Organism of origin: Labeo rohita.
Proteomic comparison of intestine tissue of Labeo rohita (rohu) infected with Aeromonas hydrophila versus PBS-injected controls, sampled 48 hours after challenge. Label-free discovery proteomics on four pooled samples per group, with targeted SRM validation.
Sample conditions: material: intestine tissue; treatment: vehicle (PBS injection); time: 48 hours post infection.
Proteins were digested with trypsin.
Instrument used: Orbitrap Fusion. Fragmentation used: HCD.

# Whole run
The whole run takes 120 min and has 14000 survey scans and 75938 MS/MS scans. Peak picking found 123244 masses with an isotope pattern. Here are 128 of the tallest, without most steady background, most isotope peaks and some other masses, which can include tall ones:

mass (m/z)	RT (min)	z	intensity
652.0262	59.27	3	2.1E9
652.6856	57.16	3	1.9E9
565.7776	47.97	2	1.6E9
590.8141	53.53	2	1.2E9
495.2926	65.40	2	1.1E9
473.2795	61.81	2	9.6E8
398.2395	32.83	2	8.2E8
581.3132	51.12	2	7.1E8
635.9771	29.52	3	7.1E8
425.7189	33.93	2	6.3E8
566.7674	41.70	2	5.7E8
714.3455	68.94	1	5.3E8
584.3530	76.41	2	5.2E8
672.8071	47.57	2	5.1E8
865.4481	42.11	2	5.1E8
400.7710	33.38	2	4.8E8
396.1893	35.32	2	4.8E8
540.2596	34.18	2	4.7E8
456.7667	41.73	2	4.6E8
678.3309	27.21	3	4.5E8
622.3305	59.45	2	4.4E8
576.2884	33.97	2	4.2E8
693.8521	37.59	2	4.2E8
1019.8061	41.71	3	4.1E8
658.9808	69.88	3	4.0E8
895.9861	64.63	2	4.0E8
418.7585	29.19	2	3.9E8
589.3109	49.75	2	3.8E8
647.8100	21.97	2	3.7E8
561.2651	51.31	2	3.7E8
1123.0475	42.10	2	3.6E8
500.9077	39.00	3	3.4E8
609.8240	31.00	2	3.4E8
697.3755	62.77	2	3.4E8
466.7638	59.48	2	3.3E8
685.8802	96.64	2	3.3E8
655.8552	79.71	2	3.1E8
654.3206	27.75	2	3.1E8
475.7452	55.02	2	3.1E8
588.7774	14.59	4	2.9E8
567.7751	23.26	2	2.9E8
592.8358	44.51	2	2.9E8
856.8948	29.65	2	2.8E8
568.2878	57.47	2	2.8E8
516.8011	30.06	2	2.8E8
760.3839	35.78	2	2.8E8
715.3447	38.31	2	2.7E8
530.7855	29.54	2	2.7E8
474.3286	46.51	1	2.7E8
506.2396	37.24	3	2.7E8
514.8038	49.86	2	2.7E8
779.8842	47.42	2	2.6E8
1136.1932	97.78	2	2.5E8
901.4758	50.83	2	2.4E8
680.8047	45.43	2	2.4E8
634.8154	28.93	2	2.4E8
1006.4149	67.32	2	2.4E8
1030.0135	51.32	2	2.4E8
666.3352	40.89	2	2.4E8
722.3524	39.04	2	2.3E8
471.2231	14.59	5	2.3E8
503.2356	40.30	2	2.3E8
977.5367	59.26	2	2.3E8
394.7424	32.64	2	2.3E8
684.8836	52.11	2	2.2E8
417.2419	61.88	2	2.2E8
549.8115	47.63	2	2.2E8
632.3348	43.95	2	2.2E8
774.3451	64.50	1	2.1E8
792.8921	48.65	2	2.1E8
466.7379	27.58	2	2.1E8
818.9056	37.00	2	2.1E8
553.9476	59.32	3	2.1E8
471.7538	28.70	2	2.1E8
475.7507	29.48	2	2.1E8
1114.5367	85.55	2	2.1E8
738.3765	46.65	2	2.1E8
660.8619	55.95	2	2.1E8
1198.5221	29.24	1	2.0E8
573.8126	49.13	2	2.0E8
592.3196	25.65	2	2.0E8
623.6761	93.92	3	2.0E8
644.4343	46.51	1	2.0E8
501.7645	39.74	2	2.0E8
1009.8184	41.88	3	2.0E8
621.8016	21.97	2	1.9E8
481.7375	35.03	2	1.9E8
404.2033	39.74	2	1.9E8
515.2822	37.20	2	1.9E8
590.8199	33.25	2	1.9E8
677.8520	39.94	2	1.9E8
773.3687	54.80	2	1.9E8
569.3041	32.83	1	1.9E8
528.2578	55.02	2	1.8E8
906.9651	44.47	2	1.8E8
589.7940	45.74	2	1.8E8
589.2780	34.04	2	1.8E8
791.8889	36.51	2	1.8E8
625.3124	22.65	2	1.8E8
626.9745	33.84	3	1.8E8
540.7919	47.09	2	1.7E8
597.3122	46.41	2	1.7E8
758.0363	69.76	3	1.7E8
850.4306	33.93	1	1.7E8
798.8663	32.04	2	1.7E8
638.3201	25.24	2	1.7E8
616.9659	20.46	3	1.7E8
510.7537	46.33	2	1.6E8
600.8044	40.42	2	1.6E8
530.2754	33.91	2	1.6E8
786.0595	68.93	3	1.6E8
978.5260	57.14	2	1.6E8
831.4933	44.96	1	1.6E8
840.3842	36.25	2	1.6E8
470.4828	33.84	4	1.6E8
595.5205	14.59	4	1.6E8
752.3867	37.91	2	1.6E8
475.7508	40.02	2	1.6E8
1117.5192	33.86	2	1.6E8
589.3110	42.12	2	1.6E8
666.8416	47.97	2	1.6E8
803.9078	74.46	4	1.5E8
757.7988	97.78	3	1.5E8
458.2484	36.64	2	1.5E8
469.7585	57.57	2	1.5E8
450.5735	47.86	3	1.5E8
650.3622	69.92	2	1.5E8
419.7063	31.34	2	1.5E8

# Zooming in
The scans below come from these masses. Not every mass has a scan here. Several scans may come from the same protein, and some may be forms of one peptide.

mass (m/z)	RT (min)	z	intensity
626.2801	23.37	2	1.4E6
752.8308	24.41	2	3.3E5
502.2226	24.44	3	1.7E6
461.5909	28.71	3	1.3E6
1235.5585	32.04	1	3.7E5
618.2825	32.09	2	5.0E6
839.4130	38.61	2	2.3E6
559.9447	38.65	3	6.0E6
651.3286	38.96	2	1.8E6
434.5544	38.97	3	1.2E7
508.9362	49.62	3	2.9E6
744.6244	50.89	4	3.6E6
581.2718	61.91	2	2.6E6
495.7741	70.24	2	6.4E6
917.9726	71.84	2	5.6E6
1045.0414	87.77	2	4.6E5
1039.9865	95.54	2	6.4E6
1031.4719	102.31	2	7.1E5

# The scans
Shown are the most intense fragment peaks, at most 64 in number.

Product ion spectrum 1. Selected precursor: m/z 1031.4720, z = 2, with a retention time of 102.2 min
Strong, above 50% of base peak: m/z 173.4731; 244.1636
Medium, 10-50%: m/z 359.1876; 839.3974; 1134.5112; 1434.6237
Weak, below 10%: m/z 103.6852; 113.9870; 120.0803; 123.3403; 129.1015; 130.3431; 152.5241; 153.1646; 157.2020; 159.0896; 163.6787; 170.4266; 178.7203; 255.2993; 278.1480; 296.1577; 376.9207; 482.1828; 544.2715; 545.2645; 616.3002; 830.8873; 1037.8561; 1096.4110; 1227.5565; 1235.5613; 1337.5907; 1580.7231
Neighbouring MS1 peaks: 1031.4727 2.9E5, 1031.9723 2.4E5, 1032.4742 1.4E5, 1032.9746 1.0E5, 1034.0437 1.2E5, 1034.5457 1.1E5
Candidate: (-17.03)-QGSEPPTFTGWFQAWDPK (confidence 0.90)
From: Macrophage-capping protein (ROHU_011763, A0A498LLC5)
Annotation: 120.0803 (immonium F); 129.1015 (y_1-H2O); 159.0896 (immonium W); 244.1636 (y_2); 278.1480 (int(PPT-H2O)); 296.1577 (int(PPT)); 359.1876 (y_3); 482.1828 (b_5); 544.2715 (int(PPTFT)); 545.2645 (y_4); 616.3002 (y_5); 830.8873 (y_14-NH3(2+)); 839.3974 (y_14(2+)); 1134.5112 (y_9); 1235.5613 (y_10); 1580.7231 (y_13)

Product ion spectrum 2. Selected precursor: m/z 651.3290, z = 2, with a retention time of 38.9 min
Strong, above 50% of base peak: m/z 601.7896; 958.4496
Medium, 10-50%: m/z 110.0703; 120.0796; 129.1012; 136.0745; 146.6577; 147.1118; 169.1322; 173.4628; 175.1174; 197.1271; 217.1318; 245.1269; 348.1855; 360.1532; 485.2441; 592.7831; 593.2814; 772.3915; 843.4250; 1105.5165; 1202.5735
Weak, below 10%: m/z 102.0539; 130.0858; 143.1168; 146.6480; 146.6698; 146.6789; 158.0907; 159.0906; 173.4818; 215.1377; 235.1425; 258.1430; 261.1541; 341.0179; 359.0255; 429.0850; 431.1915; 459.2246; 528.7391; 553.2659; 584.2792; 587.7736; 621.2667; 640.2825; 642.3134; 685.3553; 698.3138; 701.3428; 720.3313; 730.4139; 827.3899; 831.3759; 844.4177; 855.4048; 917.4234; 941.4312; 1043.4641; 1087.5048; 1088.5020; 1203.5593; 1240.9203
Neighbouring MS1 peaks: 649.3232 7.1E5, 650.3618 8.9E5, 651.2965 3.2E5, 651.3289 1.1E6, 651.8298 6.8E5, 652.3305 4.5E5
Candidate: VPFDASSLHSNK (confidence 0.99)
From: Macrophage-capping protein (ROHU_011763, A0A498LLC5)
Annotation: 110.0703 (immonium H); 120.0796 (immonium F); 129.1012 (y_1-H2O); 130.0858 (y_1-NH3); 147.1118 (y_1); 169.1322 (a_2); 197.1271 (b_2); 217.1318 (int(PF-CO)); 245.1269 (int(PF)); 261.1541 (y_2); 348.1855 (y_3); 360.1532 (int(PFD)); 431.1915 (int(PFDA)); 459.2246 (b_4); 485.2441 (y_4); 553.2659 (y_10(2+)); 592.7831 (y_11-H2O(2+)); 593.2814 (y_11-NH3(2+)); 601.7896 (y_11(2+)); 642.3134 (prec-H2O(2+)); 685.3553 (y_6); 772.3915 (y_7); 843.4250 (y_8); 941.4312 (y_9-NH3); 958.4496 (y_9); 1087.5048 (y_10-H2O); 1088.5020 (y_10-NH3); 1105.5165 (y_10); 1202.5735 (y_11)

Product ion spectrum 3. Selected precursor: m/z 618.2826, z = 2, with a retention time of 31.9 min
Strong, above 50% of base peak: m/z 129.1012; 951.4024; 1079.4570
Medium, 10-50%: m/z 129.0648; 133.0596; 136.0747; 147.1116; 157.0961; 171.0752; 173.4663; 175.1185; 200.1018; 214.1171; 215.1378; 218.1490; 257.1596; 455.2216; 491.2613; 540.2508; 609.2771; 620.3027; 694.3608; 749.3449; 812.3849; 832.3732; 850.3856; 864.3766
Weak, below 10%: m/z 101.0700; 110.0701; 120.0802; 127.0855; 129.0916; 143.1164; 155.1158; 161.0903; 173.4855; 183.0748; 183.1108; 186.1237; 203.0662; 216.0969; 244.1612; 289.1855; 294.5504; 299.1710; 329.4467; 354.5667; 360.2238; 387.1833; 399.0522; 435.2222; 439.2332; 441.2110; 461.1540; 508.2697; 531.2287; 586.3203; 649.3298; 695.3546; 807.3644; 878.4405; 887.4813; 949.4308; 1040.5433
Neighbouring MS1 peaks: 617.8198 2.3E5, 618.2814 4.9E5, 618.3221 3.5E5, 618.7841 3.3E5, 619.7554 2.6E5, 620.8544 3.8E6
Candidate: GVGASDEEMAAAK (confidence 0.99)
From: Macrophage-capping protein (ROHU_011763, A0A498LLC5)
Annotation: 101.0700 (int(GA-CO)); 129.0648 (int(GA)); 129.1012 (a_2); 147.1116 (y_1); 157.0961 (b_2); 186.1237 (a_3); 203.0662 (int(SD)); 214.1171 (b_3); 216.0969 (int(GAS)); 218.1490 (y_2); 289.1855 (y_3); 360.2238 (y_4); 491.2613 (y_5); 531.2287 (y_11-H2O(2+)); 609.2771 (prec-H2O(2+)); 620.3027 (y_6); 749.3449 (y_7); 864.3766 (y_8); 951.4024 (y_9); 1079.4570 (y_11)

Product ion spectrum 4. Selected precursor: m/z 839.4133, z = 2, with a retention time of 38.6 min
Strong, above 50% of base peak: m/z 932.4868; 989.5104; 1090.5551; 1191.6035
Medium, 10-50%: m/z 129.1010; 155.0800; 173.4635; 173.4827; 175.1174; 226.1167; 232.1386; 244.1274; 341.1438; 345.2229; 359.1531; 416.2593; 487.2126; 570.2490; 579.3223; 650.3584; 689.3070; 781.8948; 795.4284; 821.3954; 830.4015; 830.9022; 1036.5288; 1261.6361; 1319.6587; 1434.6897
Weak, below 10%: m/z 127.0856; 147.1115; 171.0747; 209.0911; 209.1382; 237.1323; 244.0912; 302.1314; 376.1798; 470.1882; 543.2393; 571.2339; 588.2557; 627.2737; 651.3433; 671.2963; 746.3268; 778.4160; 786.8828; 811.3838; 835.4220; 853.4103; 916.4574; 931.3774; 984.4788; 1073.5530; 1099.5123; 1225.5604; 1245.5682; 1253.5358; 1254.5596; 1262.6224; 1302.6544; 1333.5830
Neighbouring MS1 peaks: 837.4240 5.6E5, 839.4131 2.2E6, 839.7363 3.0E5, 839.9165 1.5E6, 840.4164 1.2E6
Candidate: DKDQTTGPGQAYAIGR (confidence 0.99)
From: Macrophage-capping protein (ROHU_011763, A0A498LLC5)
Annotation: 127.0856 (int(GP-CO)); 155.0800 (int(GP)); 175.1174 (y_1); 226.1167 (b_2-H2O); 232.1386 (y_2); 244.0912 (int(DQ)); 244.1274 (b_2); 341.1438 (b_3-H2O); 345.2229 (y_3); 359.1531 (b_3); 416.2593 (y_4); 470.1882 (b_4-NH3); 487.2126 (b_4); 570.2490 (b_5-H2O); 571.2339 (b_5-NH3); 579.3223 (y_5); 588.2557 (b_5); 650.3584 (y_6); 671.2963 (b_6-H2O); 689.3070 (b_6); 746.3268 (b_7); 778.4160 (y_7); 781.8948 (y_15(2+)); 830.4015 (prec-H2O(2+)); 830.9022 (prec-NH3(2+)); 932.4868 (y_9); 989.5104 (y_10); 1090.5551 (y_11); 1191.6035 (y_12); 1319.6587 (y_13); 1333.5830 (b_13); 1434.6897 (y_14)

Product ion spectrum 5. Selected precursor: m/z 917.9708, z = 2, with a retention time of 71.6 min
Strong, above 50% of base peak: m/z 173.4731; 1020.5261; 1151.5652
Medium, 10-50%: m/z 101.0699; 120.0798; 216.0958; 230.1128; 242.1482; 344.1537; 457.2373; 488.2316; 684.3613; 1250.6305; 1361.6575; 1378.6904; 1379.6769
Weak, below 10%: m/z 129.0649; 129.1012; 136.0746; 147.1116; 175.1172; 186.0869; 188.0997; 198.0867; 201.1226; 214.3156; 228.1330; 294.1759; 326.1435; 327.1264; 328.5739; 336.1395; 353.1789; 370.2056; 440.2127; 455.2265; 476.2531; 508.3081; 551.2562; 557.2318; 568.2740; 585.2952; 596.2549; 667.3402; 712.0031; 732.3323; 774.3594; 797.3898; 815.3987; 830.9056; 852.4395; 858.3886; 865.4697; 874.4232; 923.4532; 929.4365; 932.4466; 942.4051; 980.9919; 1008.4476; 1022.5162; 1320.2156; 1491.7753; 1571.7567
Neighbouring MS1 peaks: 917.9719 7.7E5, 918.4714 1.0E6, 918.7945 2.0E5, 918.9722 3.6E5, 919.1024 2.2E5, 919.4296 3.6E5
Candidate: NTQIQVMPAGGETTLFK (confidence 0.99)
From: Macrophage-capping protein (ROHU_011763, A0A498LLC5)
Annotation: 101.0699 (immonium Q); 120.0798 (immonium F); 129.0649 (int(AG)); 129.1012 (y_1-H2O); 147.1116 (y_1); 186.0869 (int(AGG)); 188.0997 (a_2); 198.0867 (b_2-H2O); 216.0958 (b_2); 228.1330 (int(QV)); 230.1128 (int(TQ)); 242.1482 (int(QI)); 294.1759 (y_2); 326.1435 (b_3-H2O); 327.1264 (b_3-NH3); 344.1537 (b_3); 370.2056 (int(QIQ)); 440.2127 (b_4-NH3); 457.2373 (b_4); 508.3081 (y_4); 585.2952 (b_5); 667.3402 (b_6-NH3); 684.3613 (b_6); 797.3898 (b_7-H2O); 815.3987 (b_7); 852.4395 (y_8); 1020.5261 (y_10); 1151.5652 (y_11); 1250.6305 (y_12); 1361.6575 (y_13-NH3); 1378.6904 (y_13); 1491.7753 (y_14)

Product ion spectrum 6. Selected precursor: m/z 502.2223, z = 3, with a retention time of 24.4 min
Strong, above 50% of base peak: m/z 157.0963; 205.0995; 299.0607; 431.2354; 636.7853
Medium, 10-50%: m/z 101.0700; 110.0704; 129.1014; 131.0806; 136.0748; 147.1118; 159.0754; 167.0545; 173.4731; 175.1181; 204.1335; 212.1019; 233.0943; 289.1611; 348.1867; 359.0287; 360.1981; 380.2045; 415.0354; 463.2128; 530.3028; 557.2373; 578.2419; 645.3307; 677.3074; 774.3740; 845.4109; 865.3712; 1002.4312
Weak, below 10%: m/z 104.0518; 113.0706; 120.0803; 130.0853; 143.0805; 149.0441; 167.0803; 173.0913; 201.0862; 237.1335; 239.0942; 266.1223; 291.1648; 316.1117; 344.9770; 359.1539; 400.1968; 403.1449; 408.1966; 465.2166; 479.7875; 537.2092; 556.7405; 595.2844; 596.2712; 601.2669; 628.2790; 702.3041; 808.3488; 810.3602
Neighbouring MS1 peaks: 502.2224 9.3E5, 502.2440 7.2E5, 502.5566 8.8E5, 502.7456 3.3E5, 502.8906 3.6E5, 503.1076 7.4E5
Candidate: TMAAQHGMVDDGSGK (confidence 0.99)
From: Macrophage-capping protein (ROHU_011763, A0A498LLC5)
Annotation: 101.0700 (immonium Q); 104.0518 (immonium M); 110.0704 (immonium H); 129.1014 (y_1-H2O); 130.0853 (y_1-NH3); 147.1118 (y_1); 204.1335 (y_2); 205.0995 (a_2); 233.0943 (b_2); 291.1648 (y_3); 348.1867 (y_4); 408.1966 (int(AAQH)); 463.2128 (y_5); 556.7405 (y_11-H2O(2+)); 557.2373 (y_11-NH3(2+)); 578.2419 (y_6); 601.2669 (y_12(2+)); 628.2790 (y_13-NH3(2+)); 636.7853 (y_13(2+)); 677.3074 (y_7); 702.3041 (y_14(2+)); 808.3488 (y_8); 865.3712 (y_9); 1002.4312 (y_10)

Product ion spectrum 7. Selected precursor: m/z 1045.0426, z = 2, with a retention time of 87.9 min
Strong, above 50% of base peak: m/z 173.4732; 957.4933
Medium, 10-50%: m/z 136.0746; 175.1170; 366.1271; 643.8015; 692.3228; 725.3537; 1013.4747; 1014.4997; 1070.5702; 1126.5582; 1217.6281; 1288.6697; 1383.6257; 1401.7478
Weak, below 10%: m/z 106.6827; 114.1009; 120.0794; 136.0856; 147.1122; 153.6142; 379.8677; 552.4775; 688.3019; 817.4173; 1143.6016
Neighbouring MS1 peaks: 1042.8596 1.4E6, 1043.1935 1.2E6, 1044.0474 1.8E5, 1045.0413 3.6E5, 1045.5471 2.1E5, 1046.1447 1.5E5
Candidate: VAATC(+57.02)NAIAFIPTELDQVR (confidence 0.90)
From: Eukaryotic translation initiation factor 3 subunit M (ROHU_004371, A0A498NED7)
Annotation: 120.0794 (immonium F); 175.1170 (y_1); 688.3019 (b_7); 957.4933 (y_8); 1070.5702 (y_9); 1217.6281 (y_10); 1288.6697 (y_11); 1401.7478 (y_12)

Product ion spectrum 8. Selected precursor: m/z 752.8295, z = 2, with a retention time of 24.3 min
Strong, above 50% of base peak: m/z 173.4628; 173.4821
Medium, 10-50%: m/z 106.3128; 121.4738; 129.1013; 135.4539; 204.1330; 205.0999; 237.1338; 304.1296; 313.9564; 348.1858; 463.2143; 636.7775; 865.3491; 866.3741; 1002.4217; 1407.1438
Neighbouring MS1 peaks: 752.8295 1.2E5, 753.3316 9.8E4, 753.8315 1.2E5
The same neutral mass as scan 6, at another charge and at about the same time. The peaks in common include that scan's y_2, y_4, y_5, y_10 and y_13(2+).
Candidate: TMAAQHGMVDDGSGK (confidence 0.90)
From: Macrophage-capping protein (ROHU_011763, A0A498LLC5)
Annotation: 129.1013 (y_1-H2O); 204.1330 (y_2); 205.0999 (a_2); 304.1296 (b_3); 348.1858 (y_4); 463.2143 (y_5); 636.7775 (y_13(2+)); 1002.4217 (y_10)

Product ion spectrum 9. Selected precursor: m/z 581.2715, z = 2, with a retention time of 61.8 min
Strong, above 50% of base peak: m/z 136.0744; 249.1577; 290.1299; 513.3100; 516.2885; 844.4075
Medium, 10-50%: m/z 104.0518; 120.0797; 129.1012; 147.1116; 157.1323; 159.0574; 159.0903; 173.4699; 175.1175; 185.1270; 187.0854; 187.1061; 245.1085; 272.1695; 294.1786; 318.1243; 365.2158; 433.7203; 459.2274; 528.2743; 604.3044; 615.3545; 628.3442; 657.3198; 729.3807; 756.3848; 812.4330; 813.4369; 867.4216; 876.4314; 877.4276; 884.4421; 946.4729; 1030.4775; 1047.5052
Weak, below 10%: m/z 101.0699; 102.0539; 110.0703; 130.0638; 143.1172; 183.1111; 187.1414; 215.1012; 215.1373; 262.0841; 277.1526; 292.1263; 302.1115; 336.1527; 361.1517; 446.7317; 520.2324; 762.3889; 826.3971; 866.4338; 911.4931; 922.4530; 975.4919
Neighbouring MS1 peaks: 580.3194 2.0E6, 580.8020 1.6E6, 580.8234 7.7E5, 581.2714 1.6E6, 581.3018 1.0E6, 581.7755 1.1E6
Candidate: MWDTDPLQR (confidence 0.99)
From: Macrophage-capping protein (ROHU_011763, A0A498LLC5)
Annotation: 101.0699 (immonium Q); 104.0518 (immonium M); 159.0903 (immonium W); 175.1175 (y_1); 290.1299 (a_2); 318.1243 (b_2); 513.3100 (y_4); 729.3807 (y_6); 826.3971 (y_7-H2O); 844.4075 (y_7); 1030.4775 (y_8)

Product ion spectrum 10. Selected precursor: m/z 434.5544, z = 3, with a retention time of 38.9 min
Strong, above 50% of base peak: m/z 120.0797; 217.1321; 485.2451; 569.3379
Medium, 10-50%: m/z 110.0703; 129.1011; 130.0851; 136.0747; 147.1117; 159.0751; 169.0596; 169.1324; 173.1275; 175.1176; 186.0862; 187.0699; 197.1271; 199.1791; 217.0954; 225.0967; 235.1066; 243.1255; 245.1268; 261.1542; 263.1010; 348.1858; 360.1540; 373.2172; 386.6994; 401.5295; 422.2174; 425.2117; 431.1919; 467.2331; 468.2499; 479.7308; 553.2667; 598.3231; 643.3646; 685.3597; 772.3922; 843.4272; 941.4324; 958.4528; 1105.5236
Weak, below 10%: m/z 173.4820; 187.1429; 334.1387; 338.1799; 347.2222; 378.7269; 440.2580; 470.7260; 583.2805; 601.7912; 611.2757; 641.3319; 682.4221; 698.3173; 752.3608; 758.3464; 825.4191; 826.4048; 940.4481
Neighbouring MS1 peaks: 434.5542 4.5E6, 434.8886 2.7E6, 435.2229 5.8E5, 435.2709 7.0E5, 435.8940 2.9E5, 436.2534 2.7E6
The same neutral mass as scan 2, at another charge and at about the same time. Recurring here: scan 2's y_4, y_6, y_7, y_8, y_9, y_10, y_10(2+) and y_11(2+).
Candidate: VPFDASSLHSNK (confidence 0.99)
From: Macrophage-capping protein (ROHU_011763, A0A498LLC5)
Annotation: 110.0703 (immonium H); 120.0797 (immonium F); 129.1011 (y_1-H2O); 130.0851 (y_1-NH3); 147.1117 (y_1); 159.0751 (int(AS)); 169.1324 (a_2); 187.0699 (int(DA)); 197.1271 (b_2); 217.1321 (int(PF-CO)); 225.0967 (int(HS)); 235.1066 (int(FD-CO)); 243.1255 (y_4(2+)); 245.1268 (int(PF)); 261.1542 (y_2); 263.1010 (int(FD)); 334.1387 (int(FDA)); 338.1799 (int(SLH)); 348.1858 (y_3); 360.1540 (int(PFD)); 386.6994 (y_7(2+)); 401.5295 (y_11(3+)); 422.2174 (y_8(2+)); 425.2117 (int(SSLH)); 431.1919 (int(PFDA)); 467.2331 (y_4-H2O); 470.7260 (y_9-H2O(2+)); 479.7308 (y_9(2+)); 485.2451 (y_4); 553.2667 (y_10(2+)); 598.3231 (y_5); 601.7912 (y_11(2+)); 685.3597 (y_6); 772.3922 (y_7); 825.4191 (y_8-H2O); 826.4048 (y_8-NH3); 843.4272 (y_8); 940.4481 (y_9-H2O); 941.4324 (y_9-NH3); 958.4528 (y_9); 1105.5236 (y_10)

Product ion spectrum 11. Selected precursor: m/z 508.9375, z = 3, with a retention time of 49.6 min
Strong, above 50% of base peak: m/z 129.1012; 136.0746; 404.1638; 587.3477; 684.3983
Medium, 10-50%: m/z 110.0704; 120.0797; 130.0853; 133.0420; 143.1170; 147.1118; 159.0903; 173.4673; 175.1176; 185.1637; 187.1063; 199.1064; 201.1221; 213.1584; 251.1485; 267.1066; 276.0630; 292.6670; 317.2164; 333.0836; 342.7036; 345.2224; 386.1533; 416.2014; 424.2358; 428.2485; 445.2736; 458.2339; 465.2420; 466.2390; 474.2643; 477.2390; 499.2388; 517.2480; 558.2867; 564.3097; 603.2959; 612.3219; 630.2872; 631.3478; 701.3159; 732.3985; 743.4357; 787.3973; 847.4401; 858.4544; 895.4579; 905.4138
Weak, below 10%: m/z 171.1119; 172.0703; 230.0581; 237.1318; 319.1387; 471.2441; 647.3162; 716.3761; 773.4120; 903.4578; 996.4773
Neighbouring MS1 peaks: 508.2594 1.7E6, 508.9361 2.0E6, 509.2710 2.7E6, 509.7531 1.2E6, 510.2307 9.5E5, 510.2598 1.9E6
Candidate: EHHIIYTWQGLK (confidence 0.99)
From: Macrophage-capping protein (ROHU_011763, A0A498LLC5)
Annotation: 110.0704 (immonium H); 129.1012 (y_1-H2O); 130.0853 (y_1-NH3); 136.0746 (immonium Y); 147.1118 (y_1); 159.0903 (immonium W); 267.1066 (b_2); 317.2164 (y_3); 386.1533 (b_3-H2O); 404.1638 (b_3); 428.2485 (y_4-NH3); 445.2736 (y_4); 499.2388 (b_4-H2O); 517.2480 (b_4); 612.3219 (b_5-H2O); 631.3478 (y_5); 732.3985 (y_6); 895.4579 (y_7)

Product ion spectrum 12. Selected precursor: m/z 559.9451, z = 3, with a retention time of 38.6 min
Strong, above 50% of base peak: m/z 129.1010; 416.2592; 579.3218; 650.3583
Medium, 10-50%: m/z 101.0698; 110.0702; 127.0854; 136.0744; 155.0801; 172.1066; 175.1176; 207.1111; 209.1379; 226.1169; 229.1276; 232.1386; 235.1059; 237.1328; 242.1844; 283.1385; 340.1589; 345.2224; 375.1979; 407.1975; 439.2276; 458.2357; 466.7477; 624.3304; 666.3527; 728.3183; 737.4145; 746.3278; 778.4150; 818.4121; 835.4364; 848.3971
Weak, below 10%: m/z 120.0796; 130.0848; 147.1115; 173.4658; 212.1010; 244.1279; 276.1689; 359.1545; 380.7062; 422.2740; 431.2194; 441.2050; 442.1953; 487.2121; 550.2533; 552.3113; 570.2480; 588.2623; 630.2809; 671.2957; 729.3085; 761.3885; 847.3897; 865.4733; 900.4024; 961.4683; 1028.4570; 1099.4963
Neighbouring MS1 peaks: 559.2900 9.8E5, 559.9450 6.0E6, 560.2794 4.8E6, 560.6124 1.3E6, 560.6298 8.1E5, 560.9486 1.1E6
The same neutral mass as scan 4, at another charge and at about the same time. Shared peaks include that scan's b_7, y_1, y_2, y_3, y_4, y_5, y_6 and y_7.
Candidate: DKDQTTGPGQAYAIGR (confidence 0.98)
From: Macrophage-capping protein (ROHU_011763, A0A498LLC5)
Annotation: 101.0698 (immonium Q); 127.0854 (int(GP-CO)); 136.0744 (immonium Y); 155.0801 (int(GP)); 175.1176 (y_1); 212.1010 (int(GPG)); 226.1169 (b_2-H2O); 232.1386 (y_2); 235.1059 (b_4-H2O(2+)); 244.1279 (b_2); 283.1385 (int(PGQ)); 340.1589 (int(GPGQ)); 345.2224 (y_3); 359.1545 (b_3); 416.2592 (y_4); 442.1953 (b_9-NH3(2+)); 458.2357 (y_9-NH3(2+)); 466.7477 (y_9(2+)); 487.2121 (b_4); 550.2533 (b_11(2+)); 570.2480 (b_5-H2O); 579.3218 (y_5); 588.2623 (b_5); 650.3583 (y_6); 671.2957 (b_6-H2O); 728.3183 (b_7-H2O); 746.3278 (b_7); 761.3885 (y_7-NH3); 778.4150 (y_7); 818.4121 (y_8-NH3); 835.4364 (y_8); 900.4024 (b_9); 1028.4570 (b_10); 1099.4963 (b_11)

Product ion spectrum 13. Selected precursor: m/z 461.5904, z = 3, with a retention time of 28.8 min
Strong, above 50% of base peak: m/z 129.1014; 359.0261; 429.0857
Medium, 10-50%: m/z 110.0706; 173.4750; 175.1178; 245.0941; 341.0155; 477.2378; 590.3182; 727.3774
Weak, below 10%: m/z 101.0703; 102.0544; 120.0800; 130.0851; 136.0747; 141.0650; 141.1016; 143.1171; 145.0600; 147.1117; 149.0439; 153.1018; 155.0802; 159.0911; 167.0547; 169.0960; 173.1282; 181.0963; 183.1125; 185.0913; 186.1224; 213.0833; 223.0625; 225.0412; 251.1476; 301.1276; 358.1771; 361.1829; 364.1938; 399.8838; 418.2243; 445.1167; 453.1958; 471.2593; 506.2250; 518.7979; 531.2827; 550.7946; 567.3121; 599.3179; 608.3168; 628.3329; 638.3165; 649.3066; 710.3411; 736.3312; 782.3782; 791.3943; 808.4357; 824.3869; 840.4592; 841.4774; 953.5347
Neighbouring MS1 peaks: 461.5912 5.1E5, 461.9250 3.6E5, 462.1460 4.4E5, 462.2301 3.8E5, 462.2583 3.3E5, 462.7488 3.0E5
Candidate: GKPM(+15.99)IIHLGGTSR (confidence 0.99)
From: Macrophage-capping protein (ROHU_011763, A0A498LLC5)
Annotation: 110.0706 (immonium H); 169.0960 (b_2-NH3); 175.1178 (y_1); 186.1224 (b_2); 358.1771 (int(PM(+15.99)I)); 364.1938 (y_7(2+)); 399.8838 (y_11(3+)); 471.2593 (int(PM(+15.99)II)); 477.2378 (y_5); 518.7979 (y_10-CH4SO(2+)); 550.7946 (y_10(2+)); 590.3182 (y_6); 599.3179 (y_11(2+)); 608.3168 (int(PM(+15.99)IIH)); 710.3411 (y_7-NH3); 727.3774 (y_7); 840.4592 (y_8); 953.5347 (y_9)

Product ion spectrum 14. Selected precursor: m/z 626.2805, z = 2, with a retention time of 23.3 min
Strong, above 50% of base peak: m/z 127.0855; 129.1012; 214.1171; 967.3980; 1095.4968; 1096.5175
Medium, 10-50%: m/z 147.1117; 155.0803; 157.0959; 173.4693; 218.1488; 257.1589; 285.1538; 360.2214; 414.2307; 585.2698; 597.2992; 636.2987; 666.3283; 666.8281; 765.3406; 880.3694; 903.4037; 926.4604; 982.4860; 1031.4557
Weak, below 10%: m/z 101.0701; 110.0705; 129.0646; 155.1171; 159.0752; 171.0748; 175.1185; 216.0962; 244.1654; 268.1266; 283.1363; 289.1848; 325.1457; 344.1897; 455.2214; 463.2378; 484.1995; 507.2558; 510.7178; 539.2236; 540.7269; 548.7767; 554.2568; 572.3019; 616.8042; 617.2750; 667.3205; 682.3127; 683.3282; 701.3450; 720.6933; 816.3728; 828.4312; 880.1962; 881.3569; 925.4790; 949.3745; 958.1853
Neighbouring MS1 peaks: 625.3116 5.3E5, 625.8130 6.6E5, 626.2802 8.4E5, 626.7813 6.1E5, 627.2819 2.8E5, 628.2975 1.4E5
Relative to scan 3, this peptide measures about 16.00 Da heavier. Shared peaks include scan 3's b_2, b_3, y_1, y_2, y_3 and y_4. Moved by the same mass: scan 3's y_5 to 507.2558, y_6 to 636.2987, y_7 to 765.3406, y_8 to 880.3694, y_9 to 967.3980.
Candidate: GVGASDEEM(+15.99)AAAK (confidence 0.99)
From: Macrophage-capping protein (ROHU_011763, A0A498LLC5)
Annotation: 129.1012 (a_2); 147.1117 (y_1); 157.0959 (b_2); 214.1171 (b_3); 216.0962 (int(GAS)); 218.1488 (y_2); 257.1589 (a_4); 285.1538 (b_4); 289.1848 (y_3); 360.2214 (y_4); 484.1995 (y_9(2+)); 507.2558 (y_5); 510.7178 (y_10-H2O(2+)); 539.2236 (y_11-H2O(2+)); 572.3019 (y_6-CH4SO); 617.2750 (prec-H2O(2+)); 636.2987 (y_6); 701.3450 (y_7-CH4SO); 765.3406 (y_7); 816.3728 (y_8-CH4SO); 880.3694 (y_8); 903.4037 (y_9-CH4SO); 967.3980 (y_9); 1031.4557 (y_11-CH4SO)

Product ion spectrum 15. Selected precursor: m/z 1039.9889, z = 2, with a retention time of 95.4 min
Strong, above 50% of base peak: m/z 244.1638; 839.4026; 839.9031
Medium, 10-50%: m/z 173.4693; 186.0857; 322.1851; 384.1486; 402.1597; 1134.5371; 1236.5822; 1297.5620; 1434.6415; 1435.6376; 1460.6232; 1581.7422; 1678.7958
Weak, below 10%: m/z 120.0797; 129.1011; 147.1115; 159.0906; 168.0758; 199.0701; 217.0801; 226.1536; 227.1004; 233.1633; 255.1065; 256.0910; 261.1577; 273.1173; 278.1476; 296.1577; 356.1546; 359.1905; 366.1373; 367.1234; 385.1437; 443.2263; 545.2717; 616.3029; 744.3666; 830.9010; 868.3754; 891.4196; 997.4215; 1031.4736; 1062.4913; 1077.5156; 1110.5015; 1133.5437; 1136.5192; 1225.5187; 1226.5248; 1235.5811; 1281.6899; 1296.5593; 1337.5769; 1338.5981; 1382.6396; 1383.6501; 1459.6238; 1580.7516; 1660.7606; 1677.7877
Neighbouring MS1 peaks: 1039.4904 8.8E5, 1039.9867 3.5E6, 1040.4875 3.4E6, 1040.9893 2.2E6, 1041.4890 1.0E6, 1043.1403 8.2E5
Against scan 1, this peptide measures about 17.03 Da heavier. The peaks in common include scan 1's y_2, y_3, y_4, y_5, y_10, y_13 and y_14(2+).
Candidate: QGSEPPTFTGWFQAWDPK (confidence 0.99)
From: Macrophage-capping protein (ROHU_011763, A0A498LLC5)
Annotation: 120.0797 (immonium F); 129.1011 (y_1-H2O); 147.1115 (y_1); 159.0906 (immonium W); 168.0758 (b_2-H2O); 186.0857 (b_2); 199.0701 (int(SE-H2O)); 217.0801 (int(SE)); 226.1536 (y_2-H2O); 227.1004 (int(EP)); 244.1638 (y_2); 255.1065 (b_3-H2O); 256.0910 (b_3-NH3); 273.1173 (b_3); 278.1476 (int(PPT-H2O)); 296.1577 (int(PPT)); 359.1905 (y_3); 384.1486 (b_4-H2O); 402.1597 (b_4); 443.2263 (int(PPTF)); 545.2717 (y_4); 616.3029 (y_5); 744.3666 (y_6); 830.9010 (y_14-NH3(2+)); 839.4026 (y_14(2+)); 839.9031 (y_14(2+) 13C); 891.4196 (y_7); 1031.4736 (prec-NH3(2+)); 1077.5156 (y_8); 1134.5371 (y_9); 1235.5811 (y_10); 1236.5822 (y_10 13C); 1382.6396 (y_11); 1383.6501 (y_11 13C); 1580.7516 (y_13); 1581.7422 (y_13 13C); 1660.7606 (y_14-NH3); 1677.7877 (y_14); 1678.7958 (y_14 13C)
Probably co-isolated: LFGTSLYADIESETGGDFR/2 at m/z 1039.49, with 261.1577 (b_2); 322.1851 (y_2); 868.3754 (y_8); 997.4215 (y_9); 1110.5015 (y_10); 1225.5187 (y_11); 1296.5593 (y_12); 1459.6238 (y_13)

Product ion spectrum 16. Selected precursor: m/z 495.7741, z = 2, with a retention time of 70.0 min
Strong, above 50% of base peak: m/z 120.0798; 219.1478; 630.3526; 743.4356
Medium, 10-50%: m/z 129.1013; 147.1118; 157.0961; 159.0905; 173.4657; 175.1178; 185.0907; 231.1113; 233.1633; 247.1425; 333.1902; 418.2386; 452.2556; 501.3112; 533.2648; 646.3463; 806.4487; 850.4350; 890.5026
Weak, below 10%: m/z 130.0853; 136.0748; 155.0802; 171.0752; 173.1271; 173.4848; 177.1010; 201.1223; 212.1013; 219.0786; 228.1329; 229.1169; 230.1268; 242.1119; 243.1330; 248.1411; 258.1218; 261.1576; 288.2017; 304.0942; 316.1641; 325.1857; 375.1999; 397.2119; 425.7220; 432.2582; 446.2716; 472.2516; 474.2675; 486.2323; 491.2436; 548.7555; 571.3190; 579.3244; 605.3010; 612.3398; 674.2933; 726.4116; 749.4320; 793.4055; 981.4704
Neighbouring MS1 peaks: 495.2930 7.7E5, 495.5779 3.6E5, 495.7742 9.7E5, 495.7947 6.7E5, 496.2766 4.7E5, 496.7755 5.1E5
Candidate: SPGGLFVWK (confidence 0.99)
From: Macrophage-capping protein (ROHU_011763, A0A498LLC5)
Annotation: 120.0798 (immonium F); 129.1013 (y_1-H2O); 130.0853 (y_1-NH3); 147.1118 (y_1); 157.0961 (a_2); 159.0905 (immonium W); 185.0907 (b_2); 212.1013 (int(PGG)); 228.1329 (int(GGL)); 242.1119 (b_3); 316.1641 (y_2-NH3); 325.1857 (int(PGGL)); 333.1902 (y_2); 375.1999 (int(GGLF)); 432.2582 (y_3); 452.2556 (y_8(2+)); 472.2516 (int(PGGLF)); 571.3190 (int(PGGLFV)); 579.3244 (y_4); 749.4320 (y_6); 806.4487 (y_7)
Probably co-isolated: VFLENVIR/2 at m/z 495.29, with 175.1178 (y_1); 247.1425 (b_2); 288.2017 (y_2); 501.3112 (y_4); 630.3526 (y_5); 743.4356 (y_6); 890.5026 (y_7)

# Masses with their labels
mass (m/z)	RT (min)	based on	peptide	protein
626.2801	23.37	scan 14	GVGASDEEM(+15.99)AAAK	Macrophage-capping protein (A0A498LLC5)
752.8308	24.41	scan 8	TMAAQHGMVDDGSGK	Macrophage-capping protein (A0A498LLC5)
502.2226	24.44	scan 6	TMAAQHGMVDDGSGK	Macrophage-capping protein (A0A498LLC5)
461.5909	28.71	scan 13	GKPM(+15.99)IIHLGGTSR	Macrophage-capping protein (A0A498LLC5)
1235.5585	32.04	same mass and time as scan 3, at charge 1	GVGASDEEMAAAK	Macrophage-capping protein (A0A498LLC5)
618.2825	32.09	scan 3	GVGASDEEMAAAK	Macrophage-capping protein (A0A498LLC5)
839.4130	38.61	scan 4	DKDQTTGPGQAYAIGR	Macrophage-capping protein (A0A498LLC5)
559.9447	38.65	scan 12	DKDQTTGPGQAYAIGR	Macrophage-capping protein (A0A498LLC5)
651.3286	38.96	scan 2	VPFDASSLHSNK	Macrophage-capping protein (A0A498LLC5)
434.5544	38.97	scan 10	VPFDASSLHSNK	Macrophage-capping protein (A0A498LLC5)
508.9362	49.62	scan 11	EHHIIYTWQGLK	Macrophage-capping protein (A0A498LLC5)
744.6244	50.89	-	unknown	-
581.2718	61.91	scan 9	MWDTDPLQR	Macrophage-capping protein (A0A498LLC5)
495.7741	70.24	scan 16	SPGGLFVWK	Macrophage-capping protein (A0A498LLC5)
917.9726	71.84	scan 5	NTQIQVMPAGGETTLFK	Macrophage-capping protein (A0A498LLC5)
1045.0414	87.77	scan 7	VAATC(+57.02)NAIAFIPTELDQVR	Eukaryotic translation initiation factor 3 subunit M (A0A498NED7)
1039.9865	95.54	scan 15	QGSEPPTFTGWFQAWDPK	Macrophage-capping protein (A0A498LLC5)
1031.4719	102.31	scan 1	(-17.03)-QGSEPPTFTGWFQAWDPK	Macrophage-capping protein (A0A498LLC5)

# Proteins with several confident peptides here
- Scans 1, 2, 3, 4, 5, 6, 8, 9, 10, 11, 12, 13, 14, 15 and 16: 10 peptides of Macrophage-capping protein (ROHU_011763, A0A498LLC5). These scans cover residues 449-465, 473-488, 495-521, 561-572, 616-628, 673-694 and 820-846 of its 854 residues.